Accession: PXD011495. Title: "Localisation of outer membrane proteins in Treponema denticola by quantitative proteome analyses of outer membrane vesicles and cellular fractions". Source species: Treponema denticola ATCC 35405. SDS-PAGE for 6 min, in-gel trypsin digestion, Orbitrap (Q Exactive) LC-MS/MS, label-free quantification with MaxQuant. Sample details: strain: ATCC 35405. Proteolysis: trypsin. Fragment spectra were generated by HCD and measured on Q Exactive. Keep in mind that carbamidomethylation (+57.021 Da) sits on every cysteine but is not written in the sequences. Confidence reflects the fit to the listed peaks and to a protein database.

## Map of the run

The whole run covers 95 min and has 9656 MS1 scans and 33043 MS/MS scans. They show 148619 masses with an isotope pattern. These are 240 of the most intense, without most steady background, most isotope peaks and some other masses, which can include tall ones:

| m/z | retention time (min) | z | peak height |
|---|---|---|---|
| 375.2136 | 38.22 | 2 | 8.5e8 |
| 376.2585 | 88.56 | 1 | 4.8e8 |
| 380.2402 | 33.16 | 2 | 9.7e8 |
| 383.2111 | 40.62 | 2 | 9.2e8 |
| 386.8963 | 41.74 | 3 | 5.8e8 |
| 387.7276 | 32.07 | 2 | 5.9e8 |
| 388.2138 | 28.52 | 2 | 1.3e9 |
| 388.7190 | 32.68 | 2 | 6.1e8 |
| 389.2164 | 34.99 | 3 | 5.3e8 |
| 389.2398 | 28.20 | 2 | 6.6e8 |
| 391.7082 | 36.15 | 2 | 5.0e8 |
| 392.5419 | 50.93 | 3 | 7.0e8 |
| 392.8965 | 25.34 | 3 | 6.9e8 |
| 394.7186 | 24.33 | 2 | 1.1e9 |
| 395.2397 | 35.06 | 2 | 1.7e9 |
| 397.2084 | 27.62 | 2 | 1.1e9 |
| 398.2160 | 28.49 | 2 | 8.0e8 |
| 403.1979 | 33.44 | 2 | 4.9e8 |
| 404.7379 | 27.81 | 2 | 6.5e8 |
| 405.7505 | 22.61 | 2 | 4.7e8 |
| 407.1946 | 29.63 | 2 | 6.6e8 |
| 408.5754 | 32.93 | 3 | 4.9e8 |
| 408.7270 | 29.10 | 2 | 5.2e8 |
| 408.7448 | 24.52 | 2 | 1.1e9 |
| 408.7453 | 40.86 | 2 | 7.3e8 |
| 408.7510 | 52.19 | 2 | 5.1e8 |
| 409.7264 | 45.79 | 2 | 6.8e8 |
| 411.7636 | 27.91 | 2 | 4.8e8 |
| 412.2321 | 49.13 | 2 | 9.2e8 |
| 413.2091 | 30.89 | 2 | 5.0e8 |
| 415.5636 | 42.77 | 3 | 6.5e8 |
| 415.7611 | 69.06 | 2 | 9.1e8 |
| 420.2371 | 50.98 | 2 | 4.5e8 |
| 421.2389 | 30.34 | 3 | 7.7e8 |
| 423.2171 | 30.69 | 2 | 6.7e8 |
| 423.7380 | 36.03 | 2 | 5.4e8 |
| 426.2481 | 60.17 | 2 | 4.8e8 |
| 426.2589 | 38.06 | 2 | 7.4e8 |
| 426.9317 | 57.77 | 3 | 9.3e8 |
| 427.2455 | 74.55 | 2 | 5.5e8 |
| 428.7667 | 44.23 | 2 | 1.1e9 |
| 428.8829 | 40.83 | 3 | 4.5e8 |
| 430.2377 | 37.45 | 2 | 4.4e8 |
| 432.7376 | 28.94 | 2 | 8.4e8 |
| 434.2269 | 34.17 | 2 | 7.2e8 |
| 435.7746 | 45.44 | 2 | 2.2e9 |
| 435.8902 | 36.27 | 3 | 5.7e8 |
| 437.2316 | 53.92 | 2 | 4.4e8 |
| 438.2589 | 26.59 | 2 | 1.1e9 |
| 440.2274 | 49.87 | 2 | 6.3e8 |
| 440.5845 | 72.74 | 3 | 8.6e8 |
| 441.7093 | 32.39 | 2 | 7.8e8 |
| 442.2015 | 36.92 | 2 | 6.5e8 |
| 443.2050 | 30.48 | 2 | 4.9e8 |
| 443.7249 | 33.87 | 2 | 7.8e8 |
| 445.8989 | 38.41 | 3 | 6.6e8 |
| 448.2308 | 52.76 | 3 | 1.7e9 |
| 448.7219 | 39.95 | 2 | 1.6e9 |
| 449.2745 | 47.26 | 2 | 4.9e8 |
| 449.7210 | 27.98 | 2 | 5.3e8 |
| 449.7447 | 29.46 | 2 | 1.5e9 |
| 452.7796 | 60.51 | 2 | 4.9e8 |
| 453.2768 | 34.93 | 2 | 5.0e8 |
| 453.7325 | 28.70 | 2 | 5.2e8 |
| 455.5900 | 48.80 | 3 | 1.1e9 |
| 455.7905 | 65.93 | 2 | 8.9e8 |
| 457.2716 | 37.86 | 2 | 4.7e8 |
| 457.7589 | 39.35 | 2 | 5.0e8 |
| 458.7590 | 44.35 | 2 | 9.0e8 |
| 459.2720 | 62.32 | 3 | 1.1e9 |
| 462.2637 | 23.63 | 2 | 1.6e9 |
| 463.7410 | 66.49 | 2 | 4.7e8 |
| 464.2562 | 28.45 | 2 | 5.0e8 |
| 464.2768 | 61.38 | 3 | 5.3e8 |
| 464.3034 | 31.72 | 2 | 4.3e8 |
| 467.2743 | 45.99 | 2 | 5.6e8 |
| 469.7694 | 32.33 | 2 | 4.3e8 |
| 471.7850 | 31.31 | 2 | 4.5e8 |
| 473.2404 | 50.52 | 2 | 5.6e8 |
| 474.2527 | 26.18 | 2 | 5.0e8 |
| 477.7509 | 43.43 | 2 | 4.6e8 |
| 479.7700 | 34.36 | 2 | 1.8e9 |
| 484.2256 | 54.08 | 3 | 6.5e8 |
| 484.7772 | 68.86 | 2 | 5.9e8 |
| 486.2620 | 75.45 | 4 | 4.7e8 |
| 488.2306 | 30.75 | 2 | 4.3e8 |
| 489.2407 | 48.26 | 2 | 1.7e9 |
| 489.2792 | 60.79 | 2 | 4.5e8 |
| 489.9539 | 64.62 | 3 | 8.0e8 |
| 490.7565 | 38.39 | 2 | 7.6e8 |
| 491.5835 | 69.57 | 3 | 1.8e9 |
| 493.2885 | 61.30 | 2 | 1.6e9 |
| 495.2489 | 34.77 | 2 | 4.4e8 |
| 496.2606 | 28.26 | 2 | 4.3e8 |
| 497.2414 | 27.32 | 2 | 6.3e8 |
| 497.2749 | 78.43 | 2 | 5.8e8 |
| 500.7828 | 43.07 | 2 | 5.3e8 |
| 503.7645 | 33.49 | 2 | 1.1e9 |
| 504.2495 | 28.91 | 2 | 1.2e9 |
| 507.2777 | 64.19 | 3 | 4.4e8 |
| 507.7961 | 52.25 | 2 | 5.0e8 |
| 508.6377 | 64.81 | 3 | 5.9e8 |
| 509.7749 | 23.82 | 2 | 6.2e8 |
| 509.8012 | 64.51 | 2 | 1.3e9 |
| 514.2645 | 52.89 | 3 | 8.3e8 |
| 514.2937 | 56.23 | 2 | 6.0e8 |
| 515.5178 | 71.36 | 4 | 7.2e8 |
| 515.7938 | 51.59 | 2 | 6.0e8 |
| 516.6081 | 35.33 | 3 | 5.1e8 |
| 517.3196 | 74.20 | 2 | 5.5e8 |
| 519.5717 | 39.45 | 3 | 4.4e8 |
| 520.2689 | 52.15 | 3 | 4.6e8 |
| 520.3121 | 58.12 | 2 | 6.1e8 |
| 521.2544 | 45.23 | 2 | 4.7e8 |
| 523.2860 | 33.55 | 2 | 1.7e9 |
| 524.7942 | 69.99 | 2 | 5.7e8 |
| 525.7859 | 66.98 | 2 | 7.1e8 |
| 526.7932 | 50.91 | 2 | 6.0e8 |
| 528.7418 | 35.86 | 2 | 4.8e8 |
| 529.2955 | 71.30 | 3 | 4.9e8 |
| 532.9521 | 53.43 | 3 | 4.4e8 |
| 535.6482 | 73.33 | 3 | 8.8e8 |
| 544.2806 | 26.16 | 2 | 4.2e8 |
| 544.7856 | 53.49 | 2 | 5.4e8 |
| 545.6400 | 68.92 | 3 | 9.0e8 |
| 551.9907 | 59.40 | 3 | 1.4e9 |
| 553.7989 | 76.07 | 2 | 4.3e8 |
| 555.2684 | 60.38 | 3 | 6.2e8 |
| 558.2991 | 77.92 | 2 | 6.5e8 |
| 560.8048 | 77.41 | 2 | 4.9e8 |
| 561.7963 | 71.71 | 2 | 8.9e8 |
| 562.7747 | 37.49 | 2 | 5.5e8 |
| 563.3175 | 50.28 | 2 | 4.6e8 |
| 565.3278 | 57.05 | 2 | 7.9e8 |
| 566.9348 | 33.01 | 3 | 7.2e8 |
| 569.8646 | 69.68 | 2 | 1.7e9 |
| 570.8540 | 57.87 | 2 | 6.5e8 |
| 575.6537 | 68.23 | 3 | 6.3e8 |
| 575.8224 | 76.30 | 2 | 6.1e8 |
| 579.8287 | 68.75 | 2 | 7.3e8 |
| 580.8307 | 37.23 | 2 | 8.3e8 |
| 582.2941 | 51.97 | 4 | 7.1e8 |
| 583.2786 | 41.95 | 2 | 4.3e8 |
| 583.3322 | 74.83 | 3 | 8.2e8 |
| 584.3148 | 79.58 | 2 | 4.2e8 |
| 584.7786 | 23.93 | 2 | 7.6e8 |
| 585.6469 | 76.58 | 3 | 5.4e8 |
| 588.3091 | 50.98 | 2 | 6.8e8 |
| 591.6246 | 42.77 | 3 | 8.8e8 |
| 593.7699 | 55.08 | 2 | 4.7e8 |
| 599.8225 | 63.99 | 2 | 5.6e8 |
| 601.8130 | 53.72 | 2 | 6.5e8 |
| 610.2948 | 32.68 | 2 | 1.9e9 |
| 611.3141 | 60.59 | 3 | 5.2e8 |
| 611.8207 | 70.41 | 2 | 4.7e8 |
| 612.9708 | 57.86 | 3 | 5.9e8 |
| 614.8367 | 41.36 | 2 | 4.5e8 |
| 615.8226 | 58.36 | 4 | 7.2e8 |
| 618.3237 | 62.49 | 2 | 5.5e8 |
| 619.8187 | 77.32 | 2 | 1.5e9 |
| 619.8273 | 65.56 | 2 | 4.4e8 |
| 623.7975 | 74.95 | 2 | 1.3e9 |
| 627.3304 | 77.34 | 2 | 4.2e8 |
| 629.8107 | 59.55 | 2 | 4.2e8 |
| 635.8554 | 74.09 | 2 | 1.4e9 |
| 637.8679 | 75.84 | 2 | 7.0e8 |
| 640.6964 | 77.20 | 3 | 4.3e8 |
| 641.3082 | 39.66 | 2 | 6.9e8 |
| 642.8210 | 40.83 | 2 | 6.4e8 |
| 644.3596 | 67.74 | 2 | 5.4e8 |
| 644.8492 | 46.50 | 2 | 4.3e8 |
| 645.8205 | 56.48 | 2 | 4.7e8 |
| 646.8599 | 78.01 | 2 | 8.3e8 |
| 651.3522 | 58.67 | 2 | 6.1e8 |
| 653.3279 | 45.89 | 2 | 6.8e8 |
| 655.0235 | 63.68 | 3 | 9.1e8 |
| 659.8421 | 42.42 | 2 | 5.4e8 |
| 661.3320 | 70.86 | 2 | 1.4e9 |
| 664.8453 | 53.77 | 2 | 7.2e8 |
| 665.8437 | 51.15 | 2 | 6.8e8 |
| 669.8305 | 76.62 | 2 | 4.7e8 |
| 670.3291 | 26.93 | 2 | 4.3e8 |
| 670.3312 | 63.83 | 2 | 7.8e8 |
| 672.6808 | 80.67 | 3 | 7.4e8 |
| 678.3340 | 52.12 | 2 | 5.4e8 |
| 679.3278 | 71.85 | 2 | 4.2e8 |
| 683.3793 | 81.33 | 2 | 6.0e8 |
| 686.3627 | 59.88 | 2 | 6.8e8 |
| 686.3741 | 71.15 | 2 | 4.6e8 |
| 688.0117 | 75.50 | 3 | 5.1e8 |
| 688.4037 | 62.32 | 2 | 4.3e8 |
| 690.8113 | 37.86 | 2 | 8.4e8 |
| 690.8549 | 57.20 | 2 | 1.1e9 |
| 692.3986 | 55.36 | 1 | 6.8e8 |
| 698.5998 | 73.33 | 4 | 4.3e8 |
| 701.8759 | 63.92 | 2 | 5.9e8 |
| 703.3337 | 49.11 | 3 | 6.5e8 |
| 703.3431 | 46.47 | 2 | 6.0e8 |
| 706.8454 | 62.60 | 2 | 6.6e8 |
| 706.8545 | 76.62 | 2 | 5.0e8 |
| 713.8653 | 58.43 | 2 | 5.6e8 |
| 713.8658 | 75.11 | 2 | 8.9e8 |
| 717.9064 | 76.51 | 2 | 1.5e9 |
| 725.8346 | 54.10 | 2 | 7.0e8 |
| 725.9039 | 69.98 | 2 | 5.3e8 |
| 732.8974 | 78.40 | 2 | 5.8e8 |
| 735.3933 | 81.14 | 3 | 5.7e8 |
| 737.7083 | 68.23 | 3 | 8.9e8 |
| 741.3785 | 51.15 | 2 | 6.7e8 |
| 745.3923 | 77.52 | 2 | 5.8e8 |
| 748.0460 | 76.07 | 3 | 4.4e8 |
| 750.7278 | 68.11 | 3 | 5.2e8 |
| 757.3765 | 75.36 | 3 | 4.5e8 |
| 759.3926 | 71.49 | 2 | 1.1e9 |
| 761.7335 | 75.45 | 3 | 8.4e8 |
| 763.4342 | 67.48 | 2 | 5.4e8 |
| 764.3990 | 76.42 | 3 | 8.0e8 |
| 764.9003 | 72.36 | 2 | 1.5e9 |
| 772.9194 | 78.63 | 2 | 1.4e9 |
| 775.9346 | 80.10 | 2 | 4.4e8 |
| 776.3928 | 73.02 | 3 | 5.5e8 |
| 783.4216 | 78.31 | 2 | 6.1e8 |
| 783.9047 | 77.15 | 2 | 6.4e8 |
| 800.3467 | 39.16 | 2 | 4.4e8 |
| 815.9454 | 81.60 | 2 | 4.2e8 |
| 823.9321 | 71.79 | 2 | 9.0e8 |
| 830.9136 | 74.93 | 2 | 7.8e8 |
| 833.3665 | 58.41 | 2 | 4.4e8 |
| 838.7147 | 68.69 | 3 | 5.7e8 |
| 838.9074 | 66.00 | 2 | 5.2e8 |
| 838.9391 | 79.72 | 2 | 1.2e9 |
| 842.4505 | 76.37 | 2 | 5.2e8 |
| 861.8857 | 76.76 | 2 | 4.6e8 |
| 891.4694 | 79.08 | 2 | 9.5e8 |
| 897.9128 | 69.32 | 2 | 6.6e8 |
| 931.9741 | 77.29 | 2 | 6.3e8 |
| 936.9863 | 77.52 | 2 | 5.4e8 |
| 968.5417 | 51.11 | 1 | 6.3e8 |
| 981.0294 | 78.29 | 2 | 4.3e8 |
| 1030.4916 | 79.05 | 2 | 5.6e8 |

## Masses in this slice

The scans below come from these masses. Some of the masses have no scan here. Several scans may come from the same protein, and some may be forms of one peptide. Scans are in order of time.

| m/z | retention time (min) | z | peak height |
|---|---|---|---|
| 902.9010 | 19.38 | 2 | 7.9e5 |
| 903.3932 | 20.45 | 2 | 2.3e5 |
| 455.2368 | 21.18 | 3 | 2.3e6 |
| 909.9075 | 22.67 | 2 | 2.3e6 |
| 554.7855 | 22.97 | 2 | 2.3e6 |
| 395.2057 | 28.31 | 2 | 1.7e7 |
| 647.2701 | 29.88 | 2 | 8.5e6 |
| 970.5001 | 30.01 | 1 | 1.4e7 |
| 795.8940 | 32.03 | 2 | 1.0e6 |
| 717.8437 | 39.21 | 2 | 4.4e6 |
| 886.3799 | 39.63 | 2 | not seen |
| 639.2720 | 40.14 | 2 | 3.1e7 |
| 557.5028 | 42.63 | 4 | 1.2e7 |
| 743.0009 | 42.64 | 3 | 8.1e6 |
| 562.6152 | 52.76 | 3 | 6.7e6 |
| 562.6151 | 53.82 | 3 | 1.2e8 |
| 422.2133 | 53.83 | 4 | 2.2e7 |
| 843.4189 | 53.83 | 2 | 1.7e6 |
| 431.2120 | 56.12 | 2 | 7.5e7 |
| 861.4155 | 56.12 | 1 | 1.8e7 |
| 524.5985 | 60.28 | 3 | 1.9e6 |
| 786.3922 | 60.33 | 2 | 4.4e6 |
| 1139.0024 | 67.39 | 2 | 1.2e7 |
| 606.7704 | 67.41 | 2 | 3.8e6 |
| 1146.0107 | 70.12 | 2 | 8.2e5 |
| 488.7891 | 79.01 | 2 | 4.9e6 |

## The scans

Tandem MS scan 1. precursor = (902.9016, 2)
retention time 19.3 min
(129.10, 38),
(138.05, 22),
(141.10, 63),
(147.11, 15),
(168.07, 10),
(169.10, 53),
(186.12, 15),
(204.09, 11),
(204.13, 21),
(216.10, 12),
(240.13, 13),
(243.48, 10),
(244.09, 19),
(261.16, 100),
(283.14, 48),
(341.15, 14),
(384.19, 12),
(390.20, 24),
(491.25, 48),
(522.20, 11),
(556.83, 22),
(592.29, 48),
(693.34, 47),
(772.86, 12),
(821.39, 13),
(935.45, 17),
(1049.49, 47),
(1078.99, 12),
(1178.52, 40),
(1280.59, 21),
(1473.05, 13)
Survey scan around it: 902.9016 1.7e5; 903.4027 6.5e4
Marked peaks: y1-H2O at 129.10, internal AP-CO at 141.10, y1 at 147.11, internal AP at 169.10, y2-H2O at 186.12, y2 at 204.13, a3 at 216.10, internal APA at 240.13, b3 at 244.09, y3 at 261.16, internal PAN at 283.14, b4 at 341.15, internal PANT at 384.19, y4 at 390.20, y5 at 491.25, y6 at 592.29, y7 at 693.34, y8 at 821.39, y9 at 935.45, y10 at 1049.49, y11 at 1178.52
Matches:
  GDAPANTENNQTTTEGGK 99%
Source protein: Treponemal membrane protein, putative (TDE_2432, Q73JI6)

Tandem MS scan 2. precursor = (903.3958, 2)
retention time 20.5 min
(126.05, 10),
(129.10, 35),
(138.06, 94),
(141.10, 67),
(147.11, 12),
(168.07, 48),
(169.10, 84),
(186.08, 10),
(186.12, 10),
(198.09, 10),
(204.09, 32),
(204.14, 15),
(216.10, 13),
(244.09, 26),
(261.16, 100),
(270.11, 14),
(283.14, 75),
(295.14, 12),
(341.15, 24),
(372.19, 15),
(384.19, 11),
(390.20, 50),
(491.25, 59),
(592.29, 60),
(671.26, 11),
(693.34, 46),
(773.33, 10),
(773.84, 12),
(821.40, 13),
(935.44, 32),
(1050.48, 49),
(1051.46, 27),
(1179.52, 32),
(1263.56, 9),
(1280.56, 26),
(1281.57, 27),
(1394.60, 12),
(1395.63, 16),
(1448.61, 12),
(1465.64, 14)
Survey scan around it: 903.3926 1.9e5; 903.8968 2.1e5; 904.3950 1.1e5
Compared with scan 1, this peptide measures about 0.99 Da heavier. Recurring here: scan 1's y2, y3, y4, y5, y6, y7, y8 and y9. Shifted by that mass: that scan's y10 to 1050.48, y11 to 1179.52.
Marked peaks: y1-H2O at 129.10, internal AP-CO at 141.10, y1 at 147.11, internal AP at 169.10, y2-H2O at 186.12, y2 at 204.14, a3 at 216.10, b3 at 244.09, y3 at 261.16, internal PAN at 283.14, b4 at 341.15, y4-H2O at 372.19, internal PANT at 384.19, y4 at 390.20, y5 at 491.25, y6 at 592.29, y7 at 693.34, y15-NH3 2+ at 773.33, y8 at 821.40, y9 at 935.44, y10 at 1050.48, y11 at 1179.52, y12 at 1280.56, y12 13C at 1281.57, y13 at 1394.60, y14-NH3 at 1448.61, y14 at 1465.64
Matches:
  GDAPANTEN[Deamidated]NQTTTEGGK 95%
Source protein: Treponemal membrane protein, putative (TDE_2432, Q73JI6)

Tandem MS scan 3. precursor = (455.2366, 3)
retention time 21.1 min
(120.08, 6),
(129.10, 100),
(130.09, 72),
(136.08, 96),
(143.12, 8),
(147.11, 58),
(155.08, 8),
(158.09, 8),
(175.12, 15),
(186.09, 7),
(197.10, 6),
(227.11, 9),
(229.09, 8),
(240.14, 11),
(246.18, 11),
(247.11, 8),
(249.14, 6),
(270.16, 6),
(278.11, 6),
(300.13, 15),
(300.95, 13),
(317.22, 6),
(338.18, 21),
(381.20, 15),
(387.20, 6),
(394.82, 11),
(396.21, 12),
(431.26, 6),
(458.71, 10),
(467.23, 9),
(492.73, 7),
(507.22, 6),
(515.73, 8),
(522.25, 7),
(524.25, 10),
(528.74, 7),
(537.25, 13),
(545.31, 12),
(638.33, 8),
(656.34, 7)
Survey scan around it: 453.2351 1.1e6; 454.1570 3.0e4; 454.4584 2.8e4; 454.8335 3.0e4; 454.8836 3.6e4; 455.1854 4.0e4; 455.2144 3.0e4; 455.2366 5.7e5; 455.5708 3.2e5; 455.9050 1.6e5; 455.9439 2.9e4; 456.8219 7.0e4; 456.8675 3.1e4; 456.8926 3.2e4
Marked peaks: y1-H2O at 129.10, y1-NH3 at 130.09, immonium Y at 136.08, y1 at 147.11, internal NA-CO at 158.09, internal NA at 186.09, internal NN at 229.09, y2 at 246.18, b2 at 270.16, internal YN at 278.11, internal NNA at 300.13, y3 at 317.22, y4 at 431.26, b7-NH3 2+ at 458.71, b7 2+ at 467.23, b8-NH3 2+ at 515.73, b8 2+ at 524.25, y5 at 545.31, b5-H2O at 638.33, b5 at 656.34
Matches:
  [Delta:H(2)C(2)]-SRKEEYNNAVK 65%
  something else 35%
Source protein: Treponemal membrane protein, putative (TDE_2432, Q73JI6), if the peptide is right

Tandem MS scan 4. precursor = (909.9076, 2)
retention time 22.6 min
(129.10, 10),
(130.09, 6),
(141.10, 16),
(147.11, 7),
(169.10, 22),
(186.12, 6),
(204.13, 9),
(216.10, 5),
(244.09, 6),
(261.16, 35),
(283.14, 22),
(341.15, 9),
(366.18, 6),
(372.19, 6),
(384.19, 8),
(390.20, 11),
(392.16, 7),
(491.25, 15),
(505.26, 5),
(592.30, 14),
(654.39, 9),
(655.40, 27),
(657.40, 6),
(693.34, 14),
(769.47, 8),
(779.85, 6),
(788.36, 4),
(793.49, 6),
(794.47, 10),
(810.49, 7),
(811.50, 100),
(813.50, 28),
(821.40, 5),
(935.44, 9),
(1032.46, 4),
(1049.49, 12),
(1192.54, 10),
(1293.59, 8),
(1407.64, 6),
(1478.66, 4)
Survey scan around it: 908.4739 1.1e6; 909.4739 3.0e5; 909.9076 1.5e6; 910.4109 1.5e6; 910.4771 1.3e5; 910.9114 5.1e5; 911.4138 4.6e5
Against scan 1, the neutral mass is about 14.01 Da heavier. Shared peaks include that scan's y3, y4, y5, y6, y7, y8, y9 and y10. Shifted by that mass: scan 1's y11 to 1192.54.
Marked peaks: y1-H2O at 129.10, y1-NH3 at 130.09, internal AP-CO at 141.10, y1 at 147.11, internal AP at 169.10, y2-H2O at 186.12, y2 at 204.13, a3 at 216.10, b3 at 244.09, y3 at 261.16, internal PAN at 283.14, b4 at 341.15, y4-H2O at 372.19, internal PANT at 384.19, y4 at 390.20, y5 at 491.25, y6 at 592.30, y7 at 693.34, y15-NH3 2+ at 779.85, y15 2+ at 788.36, y8 at 821.40, y9 at 935.44, y10-NH3 at 1032.46, y10 at 1049.49, y11 at 1192.54, y12 at 1293.59, y13 at 1407.64, y14 at 1478.66
Matches:
  GDAPANTE[Methyl]NNQTTTEGGK 90%
Source protein: Treponemal membrane protein, putative (TDE_2432, Q73JI6)

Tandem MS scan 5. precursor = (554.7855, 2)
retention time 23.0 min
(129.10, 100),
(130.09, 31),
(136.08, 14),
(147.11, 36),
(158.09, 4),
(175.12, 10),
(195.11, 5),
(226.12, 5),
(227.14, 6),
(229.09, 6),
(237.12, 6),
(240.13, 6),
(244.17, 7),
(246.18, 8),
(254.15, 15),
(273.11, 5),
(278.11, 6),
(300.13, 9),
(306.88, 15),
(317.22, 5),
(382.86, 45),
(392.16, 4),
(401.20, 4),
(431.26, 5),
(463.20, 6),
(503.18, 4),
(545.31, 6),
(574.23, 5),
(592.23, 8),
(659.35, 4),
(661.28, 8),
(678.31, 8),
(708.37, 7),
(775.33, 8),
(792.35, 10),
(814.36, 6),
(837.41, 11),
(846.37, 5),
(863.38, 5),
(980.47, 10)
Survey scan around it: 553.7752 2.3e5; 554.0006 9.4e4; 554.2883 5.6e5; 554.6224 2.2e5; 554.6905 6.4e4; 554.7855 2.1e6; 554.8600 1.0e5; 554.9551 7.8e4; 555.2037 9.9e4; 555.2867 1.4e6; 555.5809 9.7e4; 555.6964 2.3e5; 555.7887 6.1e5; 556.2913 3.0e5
Marked peaks: y1-H2O at 129.10, y1-NH3 at 130.09, immonium Y at 136.08, y1 at 147.11, internal NN at 229.09, a2 at 244.17, y2 at 246.18, b2-H2O at 254.15, internal E[Methyl]E at 273.11, internal YN at 278.11, internal NNA at 300.13, y3 at 317.22, internal YNN at 392.16, b3 at 401.20, y4 at 431.26, internal YNNA at 463.20, y5 at 545.31, b5-NH3 at 661.28, b5 at 678.31, y6 at 708.37, b6-NH3 at 775.33, b6 at 792.35, y7 at 837.41, b7-NH3 at 846.37, b7 at 863.38, y8 at 980.47
Matches:
  KE[Methyl]EYNNAVK 85%
  something else 15%
Source protein: Treponemal membrane protein, putative (TDE_2432, Q73JI6)

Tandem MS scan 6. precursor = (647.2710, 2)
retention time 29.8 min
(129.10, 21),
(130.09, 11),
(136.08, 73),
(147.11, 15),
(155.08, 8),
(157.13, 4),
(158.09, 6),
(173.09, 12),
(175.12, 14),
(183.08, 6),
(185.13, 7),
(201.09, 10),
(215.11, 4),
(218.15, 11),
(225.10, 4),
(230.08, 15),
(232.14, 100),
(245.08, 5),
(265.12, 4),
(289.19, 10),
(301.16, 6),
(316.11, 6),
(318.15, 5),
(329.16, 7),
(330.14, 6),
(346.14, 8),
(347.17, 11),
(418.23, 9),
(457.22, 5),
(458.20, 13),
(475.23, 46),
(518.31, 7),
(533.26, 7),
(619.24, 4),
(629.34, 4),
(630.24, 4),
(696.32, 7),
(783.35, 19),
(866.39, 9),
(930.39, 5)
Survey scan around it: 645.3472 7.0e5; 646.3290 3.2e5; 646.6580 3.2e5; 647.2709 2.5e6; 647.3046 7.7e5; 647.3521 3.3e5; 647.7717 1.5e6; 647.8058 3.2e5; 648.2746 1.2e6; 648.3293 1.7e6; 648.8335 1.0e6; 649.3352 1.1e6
Marked peaks: y1-H2O at 129.10, y1-NH3 at 130.09, immonium Y at 136.08, y1 at 147.11, a2 at 173.09, b2-H2O at 183.08, b2 at 201.09, y2 at 218.15, y3 at 289.19, internal DEA at 316.11, b3-H2O at 346.14, y4 at 418.23, y5 at 533.26, y6 at 696.32, y7 at 783.35, y8-CH4SO at 866.39, y8 at 930.39
Matches:
  EAYM[Oxidation]SYDEAAK 99%
Source protein: Treponemal membrane protein, putative (TDE_2432, Q73JI6)

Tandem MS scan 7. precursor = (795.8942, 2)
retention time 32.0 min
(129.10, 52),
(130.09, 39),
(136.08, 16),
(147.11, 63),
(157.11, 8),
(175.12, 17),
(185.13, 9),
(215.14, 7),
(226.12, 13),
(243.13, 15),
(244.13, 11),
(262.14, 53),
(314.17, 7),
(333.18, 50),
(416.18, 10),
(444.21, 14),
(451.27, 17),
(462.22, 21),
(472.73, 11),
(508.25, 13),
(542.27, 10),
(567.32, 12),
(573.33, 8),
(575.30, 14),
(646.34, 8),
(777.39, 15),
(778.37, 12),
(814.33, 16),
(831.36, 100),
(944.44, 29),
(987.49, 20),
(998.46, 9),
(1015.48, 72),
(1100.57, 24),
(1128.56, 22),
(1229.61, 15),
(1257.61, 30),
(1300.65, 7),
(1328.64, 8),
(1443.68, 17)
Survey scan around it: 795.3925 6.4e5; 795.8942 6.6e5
Marked peaks: y1-H2O at 129.10, y1-NH3 at 130.09, y1 at 147.11, internal LA at 185.13, internal LE-CO at 215.14, internal LE at 243.13, y2-H2O at 244.13, y2 at 262.14, internal ALE at 314.17, y3 at 333.18, b7 2+ at 416.18, y4-H2O at 444.21, y4 at 462.22, b8 2+ at 472.73, b9 2+ at 508.25, b4 at 542.27, y5 at 575.30, y6 at 646.34, b7-NH3 at 814.33, b7 at 831.36, b8 at 944.44, a9 at 987.49, b9-NH3 at 998.46, b9 at 1015.48, a10 at 1100.57, b10 at 1128.56, a11 at 1229.61, b11 at 1257.61, a12 at 1300.65, b12 at 1328.64, b13 at 1443.68
Matches:
  RQQESSDLALEADK as its M+1 isotope 99%
Source protein: Treponemal membrane protein, putative (TDE_2432, Q73JI6)

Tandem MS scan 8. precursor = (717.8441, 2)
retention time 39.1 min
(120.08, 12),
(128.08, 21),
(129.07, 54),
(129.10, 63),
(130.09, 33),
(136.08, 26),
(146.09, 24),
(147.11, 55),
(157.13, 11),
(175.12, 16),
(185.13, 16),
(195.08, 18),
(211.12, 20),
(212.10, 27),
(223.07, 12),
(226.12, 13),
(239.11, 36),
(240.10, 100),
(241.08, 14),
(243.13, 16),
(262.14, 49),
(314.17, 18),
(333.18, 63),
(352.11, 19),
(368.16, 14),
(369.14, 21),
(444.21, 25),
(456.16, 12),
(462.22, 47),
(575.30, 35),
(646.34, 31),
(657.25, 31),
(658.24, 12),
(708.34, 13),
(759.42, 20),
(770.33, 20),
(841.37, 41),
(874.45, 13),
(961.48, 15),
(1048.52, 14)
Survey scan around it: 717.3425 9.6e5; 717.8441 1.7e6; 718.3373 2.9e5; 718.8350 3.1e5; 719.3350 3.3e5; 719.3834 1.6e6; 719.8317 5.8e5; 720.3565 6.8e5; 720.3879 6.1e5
Marked peaks: y1-H2O at 129.10, y1-NH3 at 130.09, y1 at 147.11, internal LA-CO at 157.13, internal LA at 185.13, b2-H2O at 239.11, b2-NH3 at 240.10, internal LE at 243.13, y2 at 262.14, internal ALE at 314.17, y3 at 333.18, b3-H2O at 368.16, b3-NH3 at 369.14, y4-H2O at 444.21, y4 at 462.22, y5 at 575.30, y6 at 646.34, b6-H2O at 657.25, precursor-H2O 2+ at 708.34, y7 at 759.42, b7-H2O at 770.33, b8-H2O at 841.37, y8 at 874.45, y9 at 961.48, y10 at 1048.52
Matches:
  QQESSDLALEADK as its M+1 isotope 99%
Source protein: Treponemal membrane protein, putative (TDE_2432, Q73JI6)

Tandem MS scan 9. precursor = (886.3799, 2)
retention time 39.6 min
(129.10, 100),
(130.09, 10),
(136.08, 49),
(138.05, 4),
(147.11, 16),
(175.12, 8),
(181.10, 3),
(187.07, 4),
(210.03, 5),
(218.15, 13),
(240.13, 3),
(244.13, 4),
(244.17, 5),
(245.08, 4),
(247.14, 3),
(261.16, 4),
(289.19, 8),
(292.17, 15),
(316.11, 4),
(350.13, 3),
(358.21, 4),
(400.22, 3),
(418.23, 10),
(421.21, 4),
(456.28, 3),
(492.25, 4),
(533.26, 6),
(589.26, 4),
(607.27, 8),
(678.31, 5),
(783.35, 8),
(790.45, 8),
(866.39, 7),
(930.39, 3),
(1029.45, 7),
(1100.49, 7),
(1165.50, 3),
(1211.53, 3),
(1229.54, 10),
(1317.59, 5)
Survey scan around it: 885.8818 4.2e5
Marked peaks: y1-H2O at 129.10, y1-NH3 at 130.09, immonium Y at 136.08, y1 at 147.11, b2 at 187.07, y2 at 218.15, y3 at 289.19, internal DEA at 316.11, b3 at 350.13, y4-H2O at 400.22, y4 at 418.23, internal YKE at 421.21, internal YKEA at 492.25, y5 at 533.26, b5-H2O at 589.26, b5 at 607.27, b6 at 678.31, y7 at 783.35, y8-CH4SO at 866.39, y8 at 930.39, y9-CH4SO at 1029.45, y10-CH4SO at 1100.49, y11-CH4SO at 1229.54
Matches:
  ADYKEAYM[Oxidation]SYDEAAK as its M+1 isotope 99%
Source protein: Treponemal membrane protein, putative (TDE_2432, Q73JI6)

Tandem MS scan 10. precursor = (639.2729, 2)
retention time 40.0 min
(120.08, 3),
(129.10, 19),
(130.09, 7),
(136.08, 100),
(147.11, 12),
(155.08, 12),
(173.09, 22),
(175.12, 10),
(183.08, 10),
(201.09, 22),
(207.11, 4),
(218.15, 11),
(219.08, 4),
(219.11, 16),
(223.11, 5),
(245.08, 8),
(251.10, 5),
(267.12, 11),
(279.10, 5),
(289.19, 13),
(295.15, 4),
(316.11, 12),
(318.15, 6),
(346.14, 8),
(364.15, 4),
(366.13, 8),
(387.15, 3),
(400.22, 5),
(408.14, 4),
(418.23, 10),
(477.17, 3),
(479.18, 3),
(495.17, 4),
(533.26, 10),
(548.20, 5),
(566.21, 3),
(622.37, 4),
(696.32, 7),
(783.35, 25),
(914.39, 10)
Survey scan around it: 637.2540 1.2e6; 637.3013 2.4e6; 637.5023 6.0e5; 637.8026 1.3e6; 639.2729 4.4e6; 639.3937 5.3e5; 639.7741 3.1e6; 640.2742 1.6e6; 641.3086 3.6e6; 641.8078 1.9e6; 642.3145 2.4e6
Compared with scan 6, this peptide measures about 16.00 Da lighter. Recurring here: scan 6's b2, y1, y2, y3, y4, y5, y6 and y7. Moved by the same mass: scan 6's y8 to 914.39.
Marked peaks: y1-H2O at 129.10, y1-NH3 at 130.09, immonium Y at 136.08, y1 at 147.11, a2 at 173.09, b2-H2O at 183.08, b2 at 201.09, y2 at 218.15, internal MS at 219.08, internal SY-CO at 223.11, internal DE at 245.08, internal SY at 251.10, internal YD at 279.10, y3 at 289.19, internal DEA at 316.11, b3-H2O at 346.14, b3 at 364.15, internal SYD at 366.13, internal DEAA at 387.15, y4-H2O at 400.22, internal YDE at 408.14, y4 at 418.23, internal YDEA at 479.18, internal SYDE at 495.17, y5 at 533.26, y6 at 696.32, y7 at 783.35, y8 at 914.39
Matches:
  EAYMSYDEAAK 99%
Source protein: Treponemal membrane protein, putative (TDE_2432, Q73JI6)

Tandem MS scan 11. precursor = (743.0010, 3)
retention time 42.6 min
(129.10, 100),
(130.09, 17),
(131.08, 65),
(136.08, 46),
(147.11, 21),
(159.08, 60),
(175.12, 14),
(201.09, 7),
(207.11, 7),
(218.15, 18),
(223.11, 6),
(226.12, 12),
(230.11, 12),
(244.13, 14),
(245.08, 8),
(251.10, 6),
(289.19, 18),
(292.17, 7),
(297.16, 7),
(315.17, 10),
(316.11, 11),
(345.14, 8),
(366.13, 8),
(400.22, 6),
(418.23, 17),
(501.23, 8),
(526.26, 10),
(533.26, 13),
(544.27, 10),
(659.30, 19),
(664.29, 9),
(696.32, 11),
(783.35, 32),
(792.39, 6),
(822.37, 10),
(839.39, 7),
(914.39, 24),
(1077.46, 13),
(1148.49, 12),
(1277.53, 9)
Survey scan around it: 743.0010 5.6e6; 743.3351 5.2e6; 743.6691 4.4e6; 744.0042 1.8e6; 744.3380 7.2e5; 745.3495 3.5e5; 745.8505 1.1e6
Compared with scan 10, the neutral mass is about 949.45 Da heavier. Recurring here: that scan's y1, y2, y3, y4, y5, y6, y7 and y8.
Marked peaks: y1-H2O at 129.10, y1-NH3 at 130.09, a2 at 131.08, immonium Y at 136.08, y1 at 147.11, b2 at 159.08, internal EA at 201.09, y2 at 218.15, internal SY-CO at 223.11, b3 at 230.11, internal DK at 244.13, internal DE at 245.08, internal SY at 251.10, y3 at 289.19, internal YK at 292.17, internal ADK at 315.17, internal DEA at 316.11, b4 at 345.14, internal SYD at 366.13, y4-H2O at 400.22, y4 at 418.23, b6-H2O at 526.26, y5 at 533.26, b6 at 544.27, b7 at 659.30, y6 at 696.32, y7 at 783.35, b8 at 822.37, y8 at 914.39, y9 at 1077.46, y10 at 1148.49, y11 at 1277.53
Matches:
  SAADKADYKEAYMSYDEAAK 99%
Source protein: Treponemal membrane protein, putative (TDE_2432, Q73JI6)

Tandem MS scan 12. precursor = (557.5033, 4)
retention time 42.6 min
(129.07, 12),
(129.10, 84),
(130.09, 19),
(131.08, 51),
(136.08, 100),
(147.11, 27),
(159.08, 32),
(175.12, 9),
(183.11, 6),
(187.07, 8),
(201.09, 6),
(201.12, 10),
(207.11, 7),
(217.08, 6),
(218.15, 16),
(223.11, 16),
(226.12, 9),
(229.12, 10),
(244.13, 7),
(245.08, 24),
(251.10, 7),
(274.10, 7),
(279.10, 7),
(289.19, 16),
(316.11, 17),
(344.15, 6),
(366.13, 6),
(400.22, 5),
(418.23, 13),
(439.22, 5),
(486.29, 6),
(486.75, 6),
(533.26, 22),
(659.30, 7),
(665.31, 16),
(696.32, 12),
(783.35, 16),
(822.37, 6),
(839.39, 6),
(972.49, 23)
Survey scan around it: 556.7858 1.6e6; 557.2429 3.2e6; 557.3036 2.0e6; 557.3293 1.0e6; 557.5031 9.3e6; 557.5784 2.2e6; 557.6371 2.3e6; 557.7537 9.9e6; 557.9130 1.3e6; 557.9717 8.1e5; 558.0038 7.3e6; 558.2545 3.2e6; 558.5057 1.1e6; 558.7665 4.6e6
Same neutral mass as scan 11, at another charge and at about the same time. Recurring here: scan 11's b8, y1, y2, y3, y4, y5, y6 and y7.
Marked peaks: y1-H2O at 129.10, y1-NH3 at 130.09, a2 at 131.08, immonium Y at 136.08, y1 at 147.11, b2 at 159.08, internal AD at 187.07, internal EA at 201.09, y2-NH3 at 201.12, internal DE-CO at 217.08, y2 at 218.15, internal SY-CO at 223.11, internal DK at 244.13, internal DE at 245.08, internal SY at 251.10, internal DY at 279.10, y3 at 289.19, internal DEA at 316.11, internal SYD at 366.13, y4-H2O at 400.22, y4 at 418.23, y5 at 533.26, b7 at 659.30, y6 at 696.32, y7 at 783.35, b8 at 822.37
Matches:
  SAADKADYKEAYMSYDEAAK 99%
Source protein: Treponemal membrane protein, putative (TDE_2432, Q73JI6)

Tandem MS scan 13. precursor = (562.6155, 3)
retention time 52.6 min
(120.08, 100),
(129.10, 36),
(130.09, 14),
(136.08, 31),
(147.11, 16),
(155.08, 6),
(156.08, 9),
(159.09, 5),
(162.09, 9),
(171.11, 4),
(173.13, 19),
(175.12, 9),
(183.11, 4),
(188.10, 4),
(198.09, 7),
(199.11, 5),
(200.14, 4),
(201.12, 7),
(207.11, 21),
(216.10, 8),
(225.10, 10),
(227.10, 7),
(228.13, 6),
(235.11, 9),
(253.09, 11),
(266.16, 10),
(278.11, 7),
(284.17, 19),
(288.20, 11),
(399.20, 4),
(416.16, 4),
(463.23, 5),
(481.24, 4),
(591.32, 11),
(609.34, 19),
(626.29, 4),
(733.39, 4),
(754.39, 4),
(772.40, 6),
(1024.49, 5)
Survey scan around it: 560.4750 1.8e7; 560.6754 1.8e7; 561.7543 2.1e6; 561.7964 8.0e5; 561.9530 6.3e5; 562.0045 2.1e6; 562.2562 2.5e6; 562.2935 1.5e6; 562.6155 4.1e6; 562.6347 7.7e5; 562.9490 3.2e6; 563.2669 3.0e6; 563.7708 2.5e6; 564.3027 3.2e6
Marked peaks: immonium F at 120.08, y1-H2O at 129.10, y1-NH3 at 130.09, immonium Y at 136.08, y1 at 147.11, internal SI-CO at 173.13, internal SI-H2O at 183.11, internal NT-CO at 188.10, internal NT-H2O at 198.09, internal IN-CO at 200.14, internal SI at 201.12, a2 at 207.11, internal NT at 216.10, internal DH-CO at 225.10, internal IN at 228.13, b2 at 235.11, internal DH at 253.09, y2-H2O at 266.16, y2 at 284.17, y3 at 399.20, internal DHY at 416.16, internal PLDH at 463.23, y5-H2O at 591.32, y5 at 609.34, y6-H2O at 754.39, y6 at 772.40, y8 at 1024.49
Matches:
  FSINTVDHYPLDHK 99%
Source protein: Treponemal membrane protein, putative (TDE_2432, Q73JI6)

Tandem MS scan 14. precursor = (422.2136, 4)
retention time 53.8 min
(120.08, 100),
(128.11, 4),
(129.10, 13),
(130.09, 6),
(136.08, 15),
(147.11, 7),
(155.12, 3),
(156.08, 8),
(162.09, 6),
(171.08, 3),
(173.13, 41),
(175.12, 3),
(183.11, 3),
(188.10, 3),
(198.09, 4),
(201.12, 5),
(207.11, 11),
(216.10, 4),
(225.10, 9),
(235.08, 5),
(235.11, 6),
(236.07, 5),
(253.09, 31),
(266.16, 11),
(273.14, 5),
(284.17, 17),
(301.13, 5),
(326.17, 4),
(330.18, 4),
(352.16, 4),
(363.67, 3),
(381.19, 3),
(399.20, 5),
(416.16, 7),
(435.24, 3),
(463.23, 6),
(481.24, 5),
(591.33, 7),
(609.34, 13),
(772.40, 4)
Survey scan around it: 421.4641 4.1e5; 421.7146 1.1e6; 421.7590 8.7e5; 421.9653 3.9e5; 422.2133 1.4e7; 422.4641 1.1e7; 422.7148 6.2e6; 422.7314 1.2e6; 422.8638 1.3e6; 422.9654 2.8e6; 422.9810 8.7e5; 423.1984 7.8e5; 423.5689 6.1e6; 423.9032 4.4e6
The same neutral mass as scan 13, at another charge. Shared peaks include scan 13's b2, y1, y2, y3, y5 and y6.
Marked peaks: immonium F at 120.08, y1-H2O at 129.10, y1-NH3 at 130.09, immonium Y at 136.08, y1 at 147.11, internal SI-CO at 173.13, internal SI-H2O at 183.11, internal NT-CO at 188.10, internal NT-H2O at 198.09, internal SI at 201.12, a2 at 207.11, internal NT at 216.10, internal DH-CO at 225.10, b2 at 235.11, internal DH at 253.09, y2-H2O at 266.16, internal HY-CO at 273.14, y2 at 284.17, internal HY at 301.13, internal PLD at 326.17, b3-H2O at 330.18, internal VDH at 352.16, y3-H2O at 381.19, y3 at 399.20, internal DHY at 416.16, internal PLDH at 463.23, y5-H2O at 591.33, y5 at 609.34, y6 at 772.40
Matches:
  FSINTVDHYPLDHK 90%
Source protein: Treponemal membrane protein, putative (TDE_2432, Q73JI6)

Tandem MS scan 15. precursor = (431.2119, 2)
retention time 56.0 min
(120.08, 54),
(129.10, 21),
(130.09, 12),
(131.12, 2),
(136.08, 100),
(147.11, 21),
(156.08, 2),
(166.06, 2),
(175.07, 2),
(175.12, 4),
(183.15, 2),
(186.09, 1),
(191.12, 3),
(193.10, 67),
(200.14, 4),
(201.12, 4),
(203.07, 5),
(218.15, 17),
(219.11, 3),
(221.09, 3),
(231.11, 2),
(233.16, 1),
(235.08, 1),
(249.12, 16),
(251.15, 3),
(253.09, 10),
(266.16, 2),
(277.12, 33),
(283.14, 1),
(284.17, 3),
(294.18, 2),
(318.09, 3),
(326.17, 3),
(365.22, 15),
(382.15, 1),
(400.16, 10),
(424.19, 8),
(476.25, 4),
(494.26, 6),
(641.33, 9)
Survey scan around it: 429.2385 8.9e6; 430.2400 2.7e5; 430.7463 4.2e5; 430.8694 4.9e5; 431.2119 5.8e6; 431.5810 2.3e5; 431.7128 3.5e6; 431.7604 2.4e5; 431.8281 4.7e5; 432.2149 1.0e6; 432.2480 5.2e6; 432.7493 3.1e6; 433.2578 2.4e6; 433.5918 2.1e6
Marked peaks: immonium F at 120.08, y1-H2O at 129.10, y1-NH3 at 130.09, immonium Y at 136.08, y1 at 147.11, internal FA-CO at 191.12, a2 at 193.10, y2-H2O at 200.14, y2-NH3 at 201.12, y2 at 218.15, internal FA at 219.11, b2 at 221.09, internal FE-CO at 249.12, internal FE at 277.12, y3 at 365.22, internal FEF at 424.19, y4-H2O at 476.25, y4 at 494.26, y5 at 641.33
Matches:
  GYFEFAK 90%
Source protein: Treponemal membrane protein, putative (TDE_2432, Q73JI6)

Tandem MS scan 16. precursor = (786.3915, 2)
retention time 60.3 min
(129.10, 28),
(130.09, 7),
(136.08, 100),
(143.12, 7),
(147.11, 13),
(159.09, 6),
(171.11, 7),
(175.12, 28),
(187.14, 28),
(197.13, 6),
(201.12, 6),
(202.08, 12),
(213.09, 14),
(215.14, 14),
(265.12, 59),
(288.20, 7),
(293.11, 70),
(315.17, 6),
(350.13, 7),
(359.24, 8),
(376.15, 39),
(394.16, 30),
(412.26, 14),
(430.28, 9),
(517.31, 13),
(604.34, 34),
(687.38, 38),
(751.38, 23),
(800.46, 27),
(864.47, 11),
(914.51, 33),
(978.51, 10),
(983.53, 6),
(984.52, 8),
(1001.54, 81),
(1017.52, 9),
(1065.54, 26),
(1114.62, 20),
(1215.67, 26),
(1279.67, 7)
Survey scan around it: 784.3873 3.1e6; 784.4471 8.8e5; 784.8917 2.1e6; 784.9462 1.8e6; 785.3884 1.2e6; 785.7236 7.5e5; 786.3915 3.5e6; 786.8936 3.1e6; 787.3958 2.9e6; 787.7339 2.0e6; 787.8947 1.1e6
Marked peaks: immonium Y at 136.08, y1 at 175.12, internal TL-CO at 187.14, internal TL-H2O at 197.13, internal LS at 201.12, internal SN at 202.08, internal TL at 215.14, a2 at 265.12, y2 at 288.20, b2 at 293.11, internal LSN at 315.17, y3 at 359.24, b3-H2O at 376.15, b3 at 394.16, y4 at 430.28, y5 at 517.31, y6 at 604.34, y7-CH4SO at 687.38, y7 at 751.38, y8-CH4SO at 800.46, y8 at 864.47, y9-CH4SO at 914.51, y9 at 978.51, y10-CH4SO at 1001.54, y10 at 1065.54, y11-CH4SO at 1114.62, y12-CH4SO at 1215.67, y12 at 1279.67
Matches:
  YETLSNLM[Oxidation]SSAALR 99%
Source protein: Treponemal membrane protein, putative (TDE_2432, Q73JI6)

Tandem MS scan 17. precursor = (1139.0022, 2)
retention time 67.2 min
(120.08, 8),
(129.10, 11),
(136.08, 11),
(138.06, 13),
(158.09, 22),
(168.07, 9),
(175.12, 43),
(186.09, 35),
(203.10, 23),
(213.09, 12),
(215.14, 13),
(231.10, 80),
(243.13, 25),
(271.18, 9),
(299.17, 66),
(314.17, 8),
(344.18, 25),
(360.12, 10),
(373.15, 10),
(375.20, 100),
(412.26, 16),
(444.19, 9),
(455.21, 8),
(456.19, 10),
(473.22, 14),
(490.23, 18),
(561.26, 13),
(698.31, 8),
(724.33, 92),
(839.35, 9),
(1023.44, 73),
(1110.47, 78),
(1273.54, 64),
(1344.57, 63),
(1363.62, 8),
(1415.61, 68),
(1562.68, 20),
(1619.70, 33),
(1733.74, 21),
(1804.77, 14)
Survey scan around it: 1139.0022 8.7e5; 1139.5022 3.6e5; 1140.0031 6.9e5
Marked peaks: immonium F at 120.08, immonium Y at 136.08, y1-NH3 at 158.09, y1 at 175.12, internal AN at 186.09, a2 at 203.10, b2-H2O at 213.09, internal EI-CO at 215.14, b2 at 231.10, internal EI at 243.13, internal IEA at 314.17, b3 at 344.18, y3 at 375.20, b4-H2O at 455.21, b4 at 473.22, y4 at 490.23, y5 at 561.26, b7-NH3 at 698.31, y6 at 724.33, y7 at 839.35, y9 at 1023.44, y10 at 1110.47, y11 at 1273.54, y12 at 1344.57, y13 at 1415.61, y14 at 1562.68, y15 at 1619.70, y16 at 1733.74, y17 at 1804.77
Matches:
  TEIEANGFAAYSPSDYADAER 99%
Source protein: Treponemal membrane protein, putative (TDE_2432, Q73JI6)

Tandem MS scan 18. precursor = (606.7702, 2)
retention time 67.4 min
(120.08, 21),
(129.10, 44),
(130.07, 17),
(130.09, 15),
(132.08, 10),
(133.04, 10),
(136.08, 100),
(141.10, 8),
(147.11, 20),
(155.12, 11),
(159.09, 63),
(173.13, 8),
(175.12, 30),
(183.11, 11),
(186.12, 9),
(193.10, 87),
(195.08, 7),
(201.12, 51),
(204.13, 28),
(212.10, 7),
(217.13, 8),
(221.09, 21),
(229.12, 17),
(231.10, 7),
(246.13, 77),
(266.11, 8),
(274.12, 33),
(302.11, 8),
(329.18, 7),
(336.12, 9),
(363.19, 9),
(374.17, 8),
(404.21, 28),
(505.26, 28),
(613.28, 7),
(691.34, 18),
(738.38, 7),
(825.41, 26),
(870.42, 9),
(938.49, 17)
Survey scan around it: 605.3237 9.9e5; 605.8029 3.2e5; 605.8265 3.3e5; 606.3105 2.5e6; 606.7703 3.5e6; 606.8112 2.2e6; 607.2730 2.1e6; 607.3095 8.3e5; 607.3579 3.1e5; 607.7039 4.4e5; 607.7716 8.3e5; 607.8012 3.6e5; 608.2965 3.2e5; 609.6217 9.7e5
Marked peaks: none made
Matches: none found

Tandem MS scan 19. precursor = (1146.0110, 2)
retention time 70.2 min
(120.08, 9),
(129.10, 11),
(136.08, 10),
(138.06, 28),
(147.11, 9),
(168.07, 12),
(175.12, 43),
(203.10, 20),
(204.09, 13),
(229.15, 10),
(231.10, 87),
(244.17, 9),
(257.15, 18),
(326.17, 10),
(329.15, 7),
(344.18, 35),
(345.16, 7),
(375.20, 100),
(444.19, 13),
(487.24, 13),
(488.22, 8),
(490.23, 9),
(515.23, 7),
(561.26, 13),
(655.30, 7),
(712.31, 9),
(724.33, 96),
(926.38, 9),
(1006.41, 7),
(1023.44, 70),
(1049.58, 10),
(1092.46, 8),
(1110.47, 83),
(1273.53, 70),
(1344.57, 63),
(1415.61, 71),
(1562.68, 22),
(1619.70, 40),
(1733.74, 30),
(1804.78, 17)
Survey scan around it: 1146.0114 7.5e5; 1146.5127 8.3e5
Compared with scan 17, the neutral mass is about 14.02 Da heavier. Shared peaks include scan 17's y10, y11, y12, y13, y14, y15, y16 and y17. Shifted by that mass: scan 17's b4 to 487.24.
Marked peaks: immonium F at 120.08, immonium Y at 136.08, y1 at 175.12, a2 at 203.10, internal IE[Methyl]-CO at 229.15, b2 at 231.10, internal IE[Methyl] at 257.15, b3-H2O at 326.17, internal E[Methyl]AN at 329.15, b3 at 344.18, y3 at 375.20, b4 at 487.24, y4 at 490.23, y5 at 561.26, b6-NH3 at 655.30, b7-NH3 at 712.31, y6 at 724.33, y8 at 926.38, y9-NH3 at 1006.41, y9 at 1023.44, y10-H2O at 1092.46, y10 at 1110.47, y11 at 1273.53, y12 at 1344.57, y13 at 1415.61, y14 at 1562.68, y15 at 1619.70, y16 at 1733.74, y17 at 1804.78
Matches:
  TEIE[Methyl]ANGFAAYSPSDYADAER 90%
Source protein: Treponemal membrane protein, putative (TDE_2432, Q73JI6)

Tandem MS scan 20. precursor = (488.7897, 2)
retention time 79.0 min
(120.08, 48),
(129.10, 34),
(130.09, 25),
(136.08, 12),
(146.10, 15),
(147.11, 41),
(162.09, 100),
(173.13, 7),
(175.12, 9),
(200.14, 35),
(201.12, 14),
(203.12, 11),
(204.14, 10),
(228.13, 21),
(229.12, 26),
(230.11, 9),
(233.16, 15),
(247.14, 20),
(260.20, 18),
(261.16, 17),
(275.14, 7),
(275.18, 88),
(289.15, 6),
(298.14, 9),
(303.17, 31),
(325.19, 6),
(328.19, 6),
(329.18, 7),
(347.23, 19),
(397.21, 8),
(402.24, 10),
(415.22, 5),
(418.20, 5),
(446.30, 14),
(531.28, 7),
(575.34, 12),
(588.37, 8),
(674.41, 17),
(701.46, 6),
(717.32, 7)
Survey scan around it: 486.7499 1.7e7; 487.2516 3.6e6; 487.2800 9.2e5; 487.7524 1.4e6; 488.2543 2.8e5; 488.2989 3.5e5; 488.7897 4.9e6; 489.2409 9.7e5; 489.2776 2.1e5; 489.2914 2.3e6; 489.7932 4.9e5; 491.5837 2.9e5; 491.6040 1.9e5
Marked peaks: y1-H2O at 129.10, y1-NH3 at 130.09, immonium Y at 136.08, y1 at 147.11, y2 at 260.20, a2 at 275.18, b2 at 303.17, internal VEV at 328.19, y3 at 347.23, b3 at 402.24, internal VEVS at 415.22, y4 at 446.30, b4 at 531.28, y5 at 575.34, y6 at 674.41
Matches:
  [Delta:H(2)C(2)]-LYVEVSLK 90%
Source protein: Treponemal membrane protein, putative (TDE_2432, Q73JI6)

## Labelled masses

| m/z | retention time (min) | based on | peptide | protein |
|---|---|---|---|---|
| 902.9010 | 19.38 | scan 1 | GDAPANTENNQTTTEGGK | Treponemal membrane protein, putative (Q73JI6) |
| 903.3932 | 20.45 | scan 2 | GDAPANTEN[Deamidated]NQTTTEGGK | Treponemal membrane protein, putative (Q73JI6) |
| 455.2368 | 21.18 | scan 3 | [Delta:H(2)C(2)]-SRKEEYNNAVK (uncertain) | Treponemal membrane protein, putative (Q73JI6), if the peptide is right |
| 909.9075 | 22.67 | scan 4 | GDAPANTE[Methyl]NNQTTTEGGK | Treponemal membrane protein, putative (Q73JI6) |
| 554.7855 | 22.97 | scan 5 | KE[Methyl]EYNNAVK | Treponemal membrane protein, putative (Q73JI6) |
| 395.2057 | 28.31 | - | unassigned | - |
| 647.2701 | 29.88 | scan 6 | EAYM[Oxidation]SYDEAAK | Treponemal membrane protein, putative (Q73JI6) |
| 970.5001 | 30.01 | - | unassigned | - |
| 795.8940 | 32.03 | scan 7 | RQQESSDLALEADK as its M+1 isotope | Treponemal membrane protein, putative (Q73JI6) |
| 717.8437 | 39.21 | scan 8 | QQESSDLALEADK as its M+1 isotope | Treponemal membrane protein, putative (Q73JI6) |
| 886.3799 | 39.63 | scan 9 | ADYKEAYM[Oxidation]SYDEAAK as its M+1 isotope | Treponemal membrane protein, putative (Q73JI6) |
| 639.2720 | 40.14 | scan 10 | EAYMSYDEAAK | Treponemal membrane protein, putative (Q73JI6) |
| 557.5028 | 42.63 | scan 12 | SAADKADYKEAYMSYDEAAK | Treponemal membrane protein, putative (Q73JI6) |
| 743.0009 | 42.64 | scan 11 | SAADKADYKEAYMSYDEAAK | Treponemal membrane protein, putative (Q73JI6) |
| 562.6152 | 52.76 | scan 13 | FSINTVDHYPLDHK | Treponemal membrane protein, putative (Q73JI6) |
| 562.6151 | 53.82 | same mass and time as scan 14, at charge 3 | FSINTVDHYPLDHK | Treponemal membrane protein, putative (Q73JI6) |
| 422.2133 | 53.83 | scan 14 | FSINTVDHYPLDHK | Treponemal membrane protein, putative (Q73JI6) |
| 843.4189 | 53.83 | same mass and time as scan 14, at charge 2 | FSINTVDHYPLDHK | Treponemal membrane protein, putative (Q73JI6) |
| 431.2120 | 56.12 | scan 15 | GYFEFAK | Treponemal membrane protein, putative (Q73JI6) |
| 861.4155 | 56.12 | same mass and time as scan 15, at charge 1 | GYFEFAK | Treponemal membrane protein, putative (Q73JI6) |
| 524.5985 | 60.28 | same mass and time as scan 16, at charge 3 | YETLSNLM[Oxidation]SSAALR | Treponemal membrane protein, putative (Q73JI6) |
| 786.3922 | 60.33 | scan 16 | YETLSNLM[Oxidation]SSAALR | Treponemal membrane protein, putative (Q73JI6) |
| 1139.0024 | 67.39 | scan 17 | TEIEANGFAAYSPSDYADAER | Treponemal membrane protein, putative (Q73JI6) |
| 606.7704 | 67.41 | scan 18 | unassigned | - |
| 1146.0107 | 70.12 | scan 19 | TEIE[Methyl]ANGFAAYSPSDYADAER | Treponemal membrane protein, putative (Q73JI6) |
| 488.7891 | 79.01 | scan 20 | [Delta:H(2)C(2)]-LYVEVSLK | Treponemal membrane protein, putative (Q73JI6) |

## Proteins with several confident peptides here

- Scans 1, 2, 4, 5, 6, 7, 8, 9, 10, 11, 12, 13, 14, 15, 16, 17, 19 and 20: 12 peptides of Treponemal membrane protein, putative (TDE_2432, Q73JI6). These scans cover residues 132-180, 200-206, 229-237, 244-263, 268-275, 289-302 and 339-356 of its 356 residues. Scan 3 may belong here too.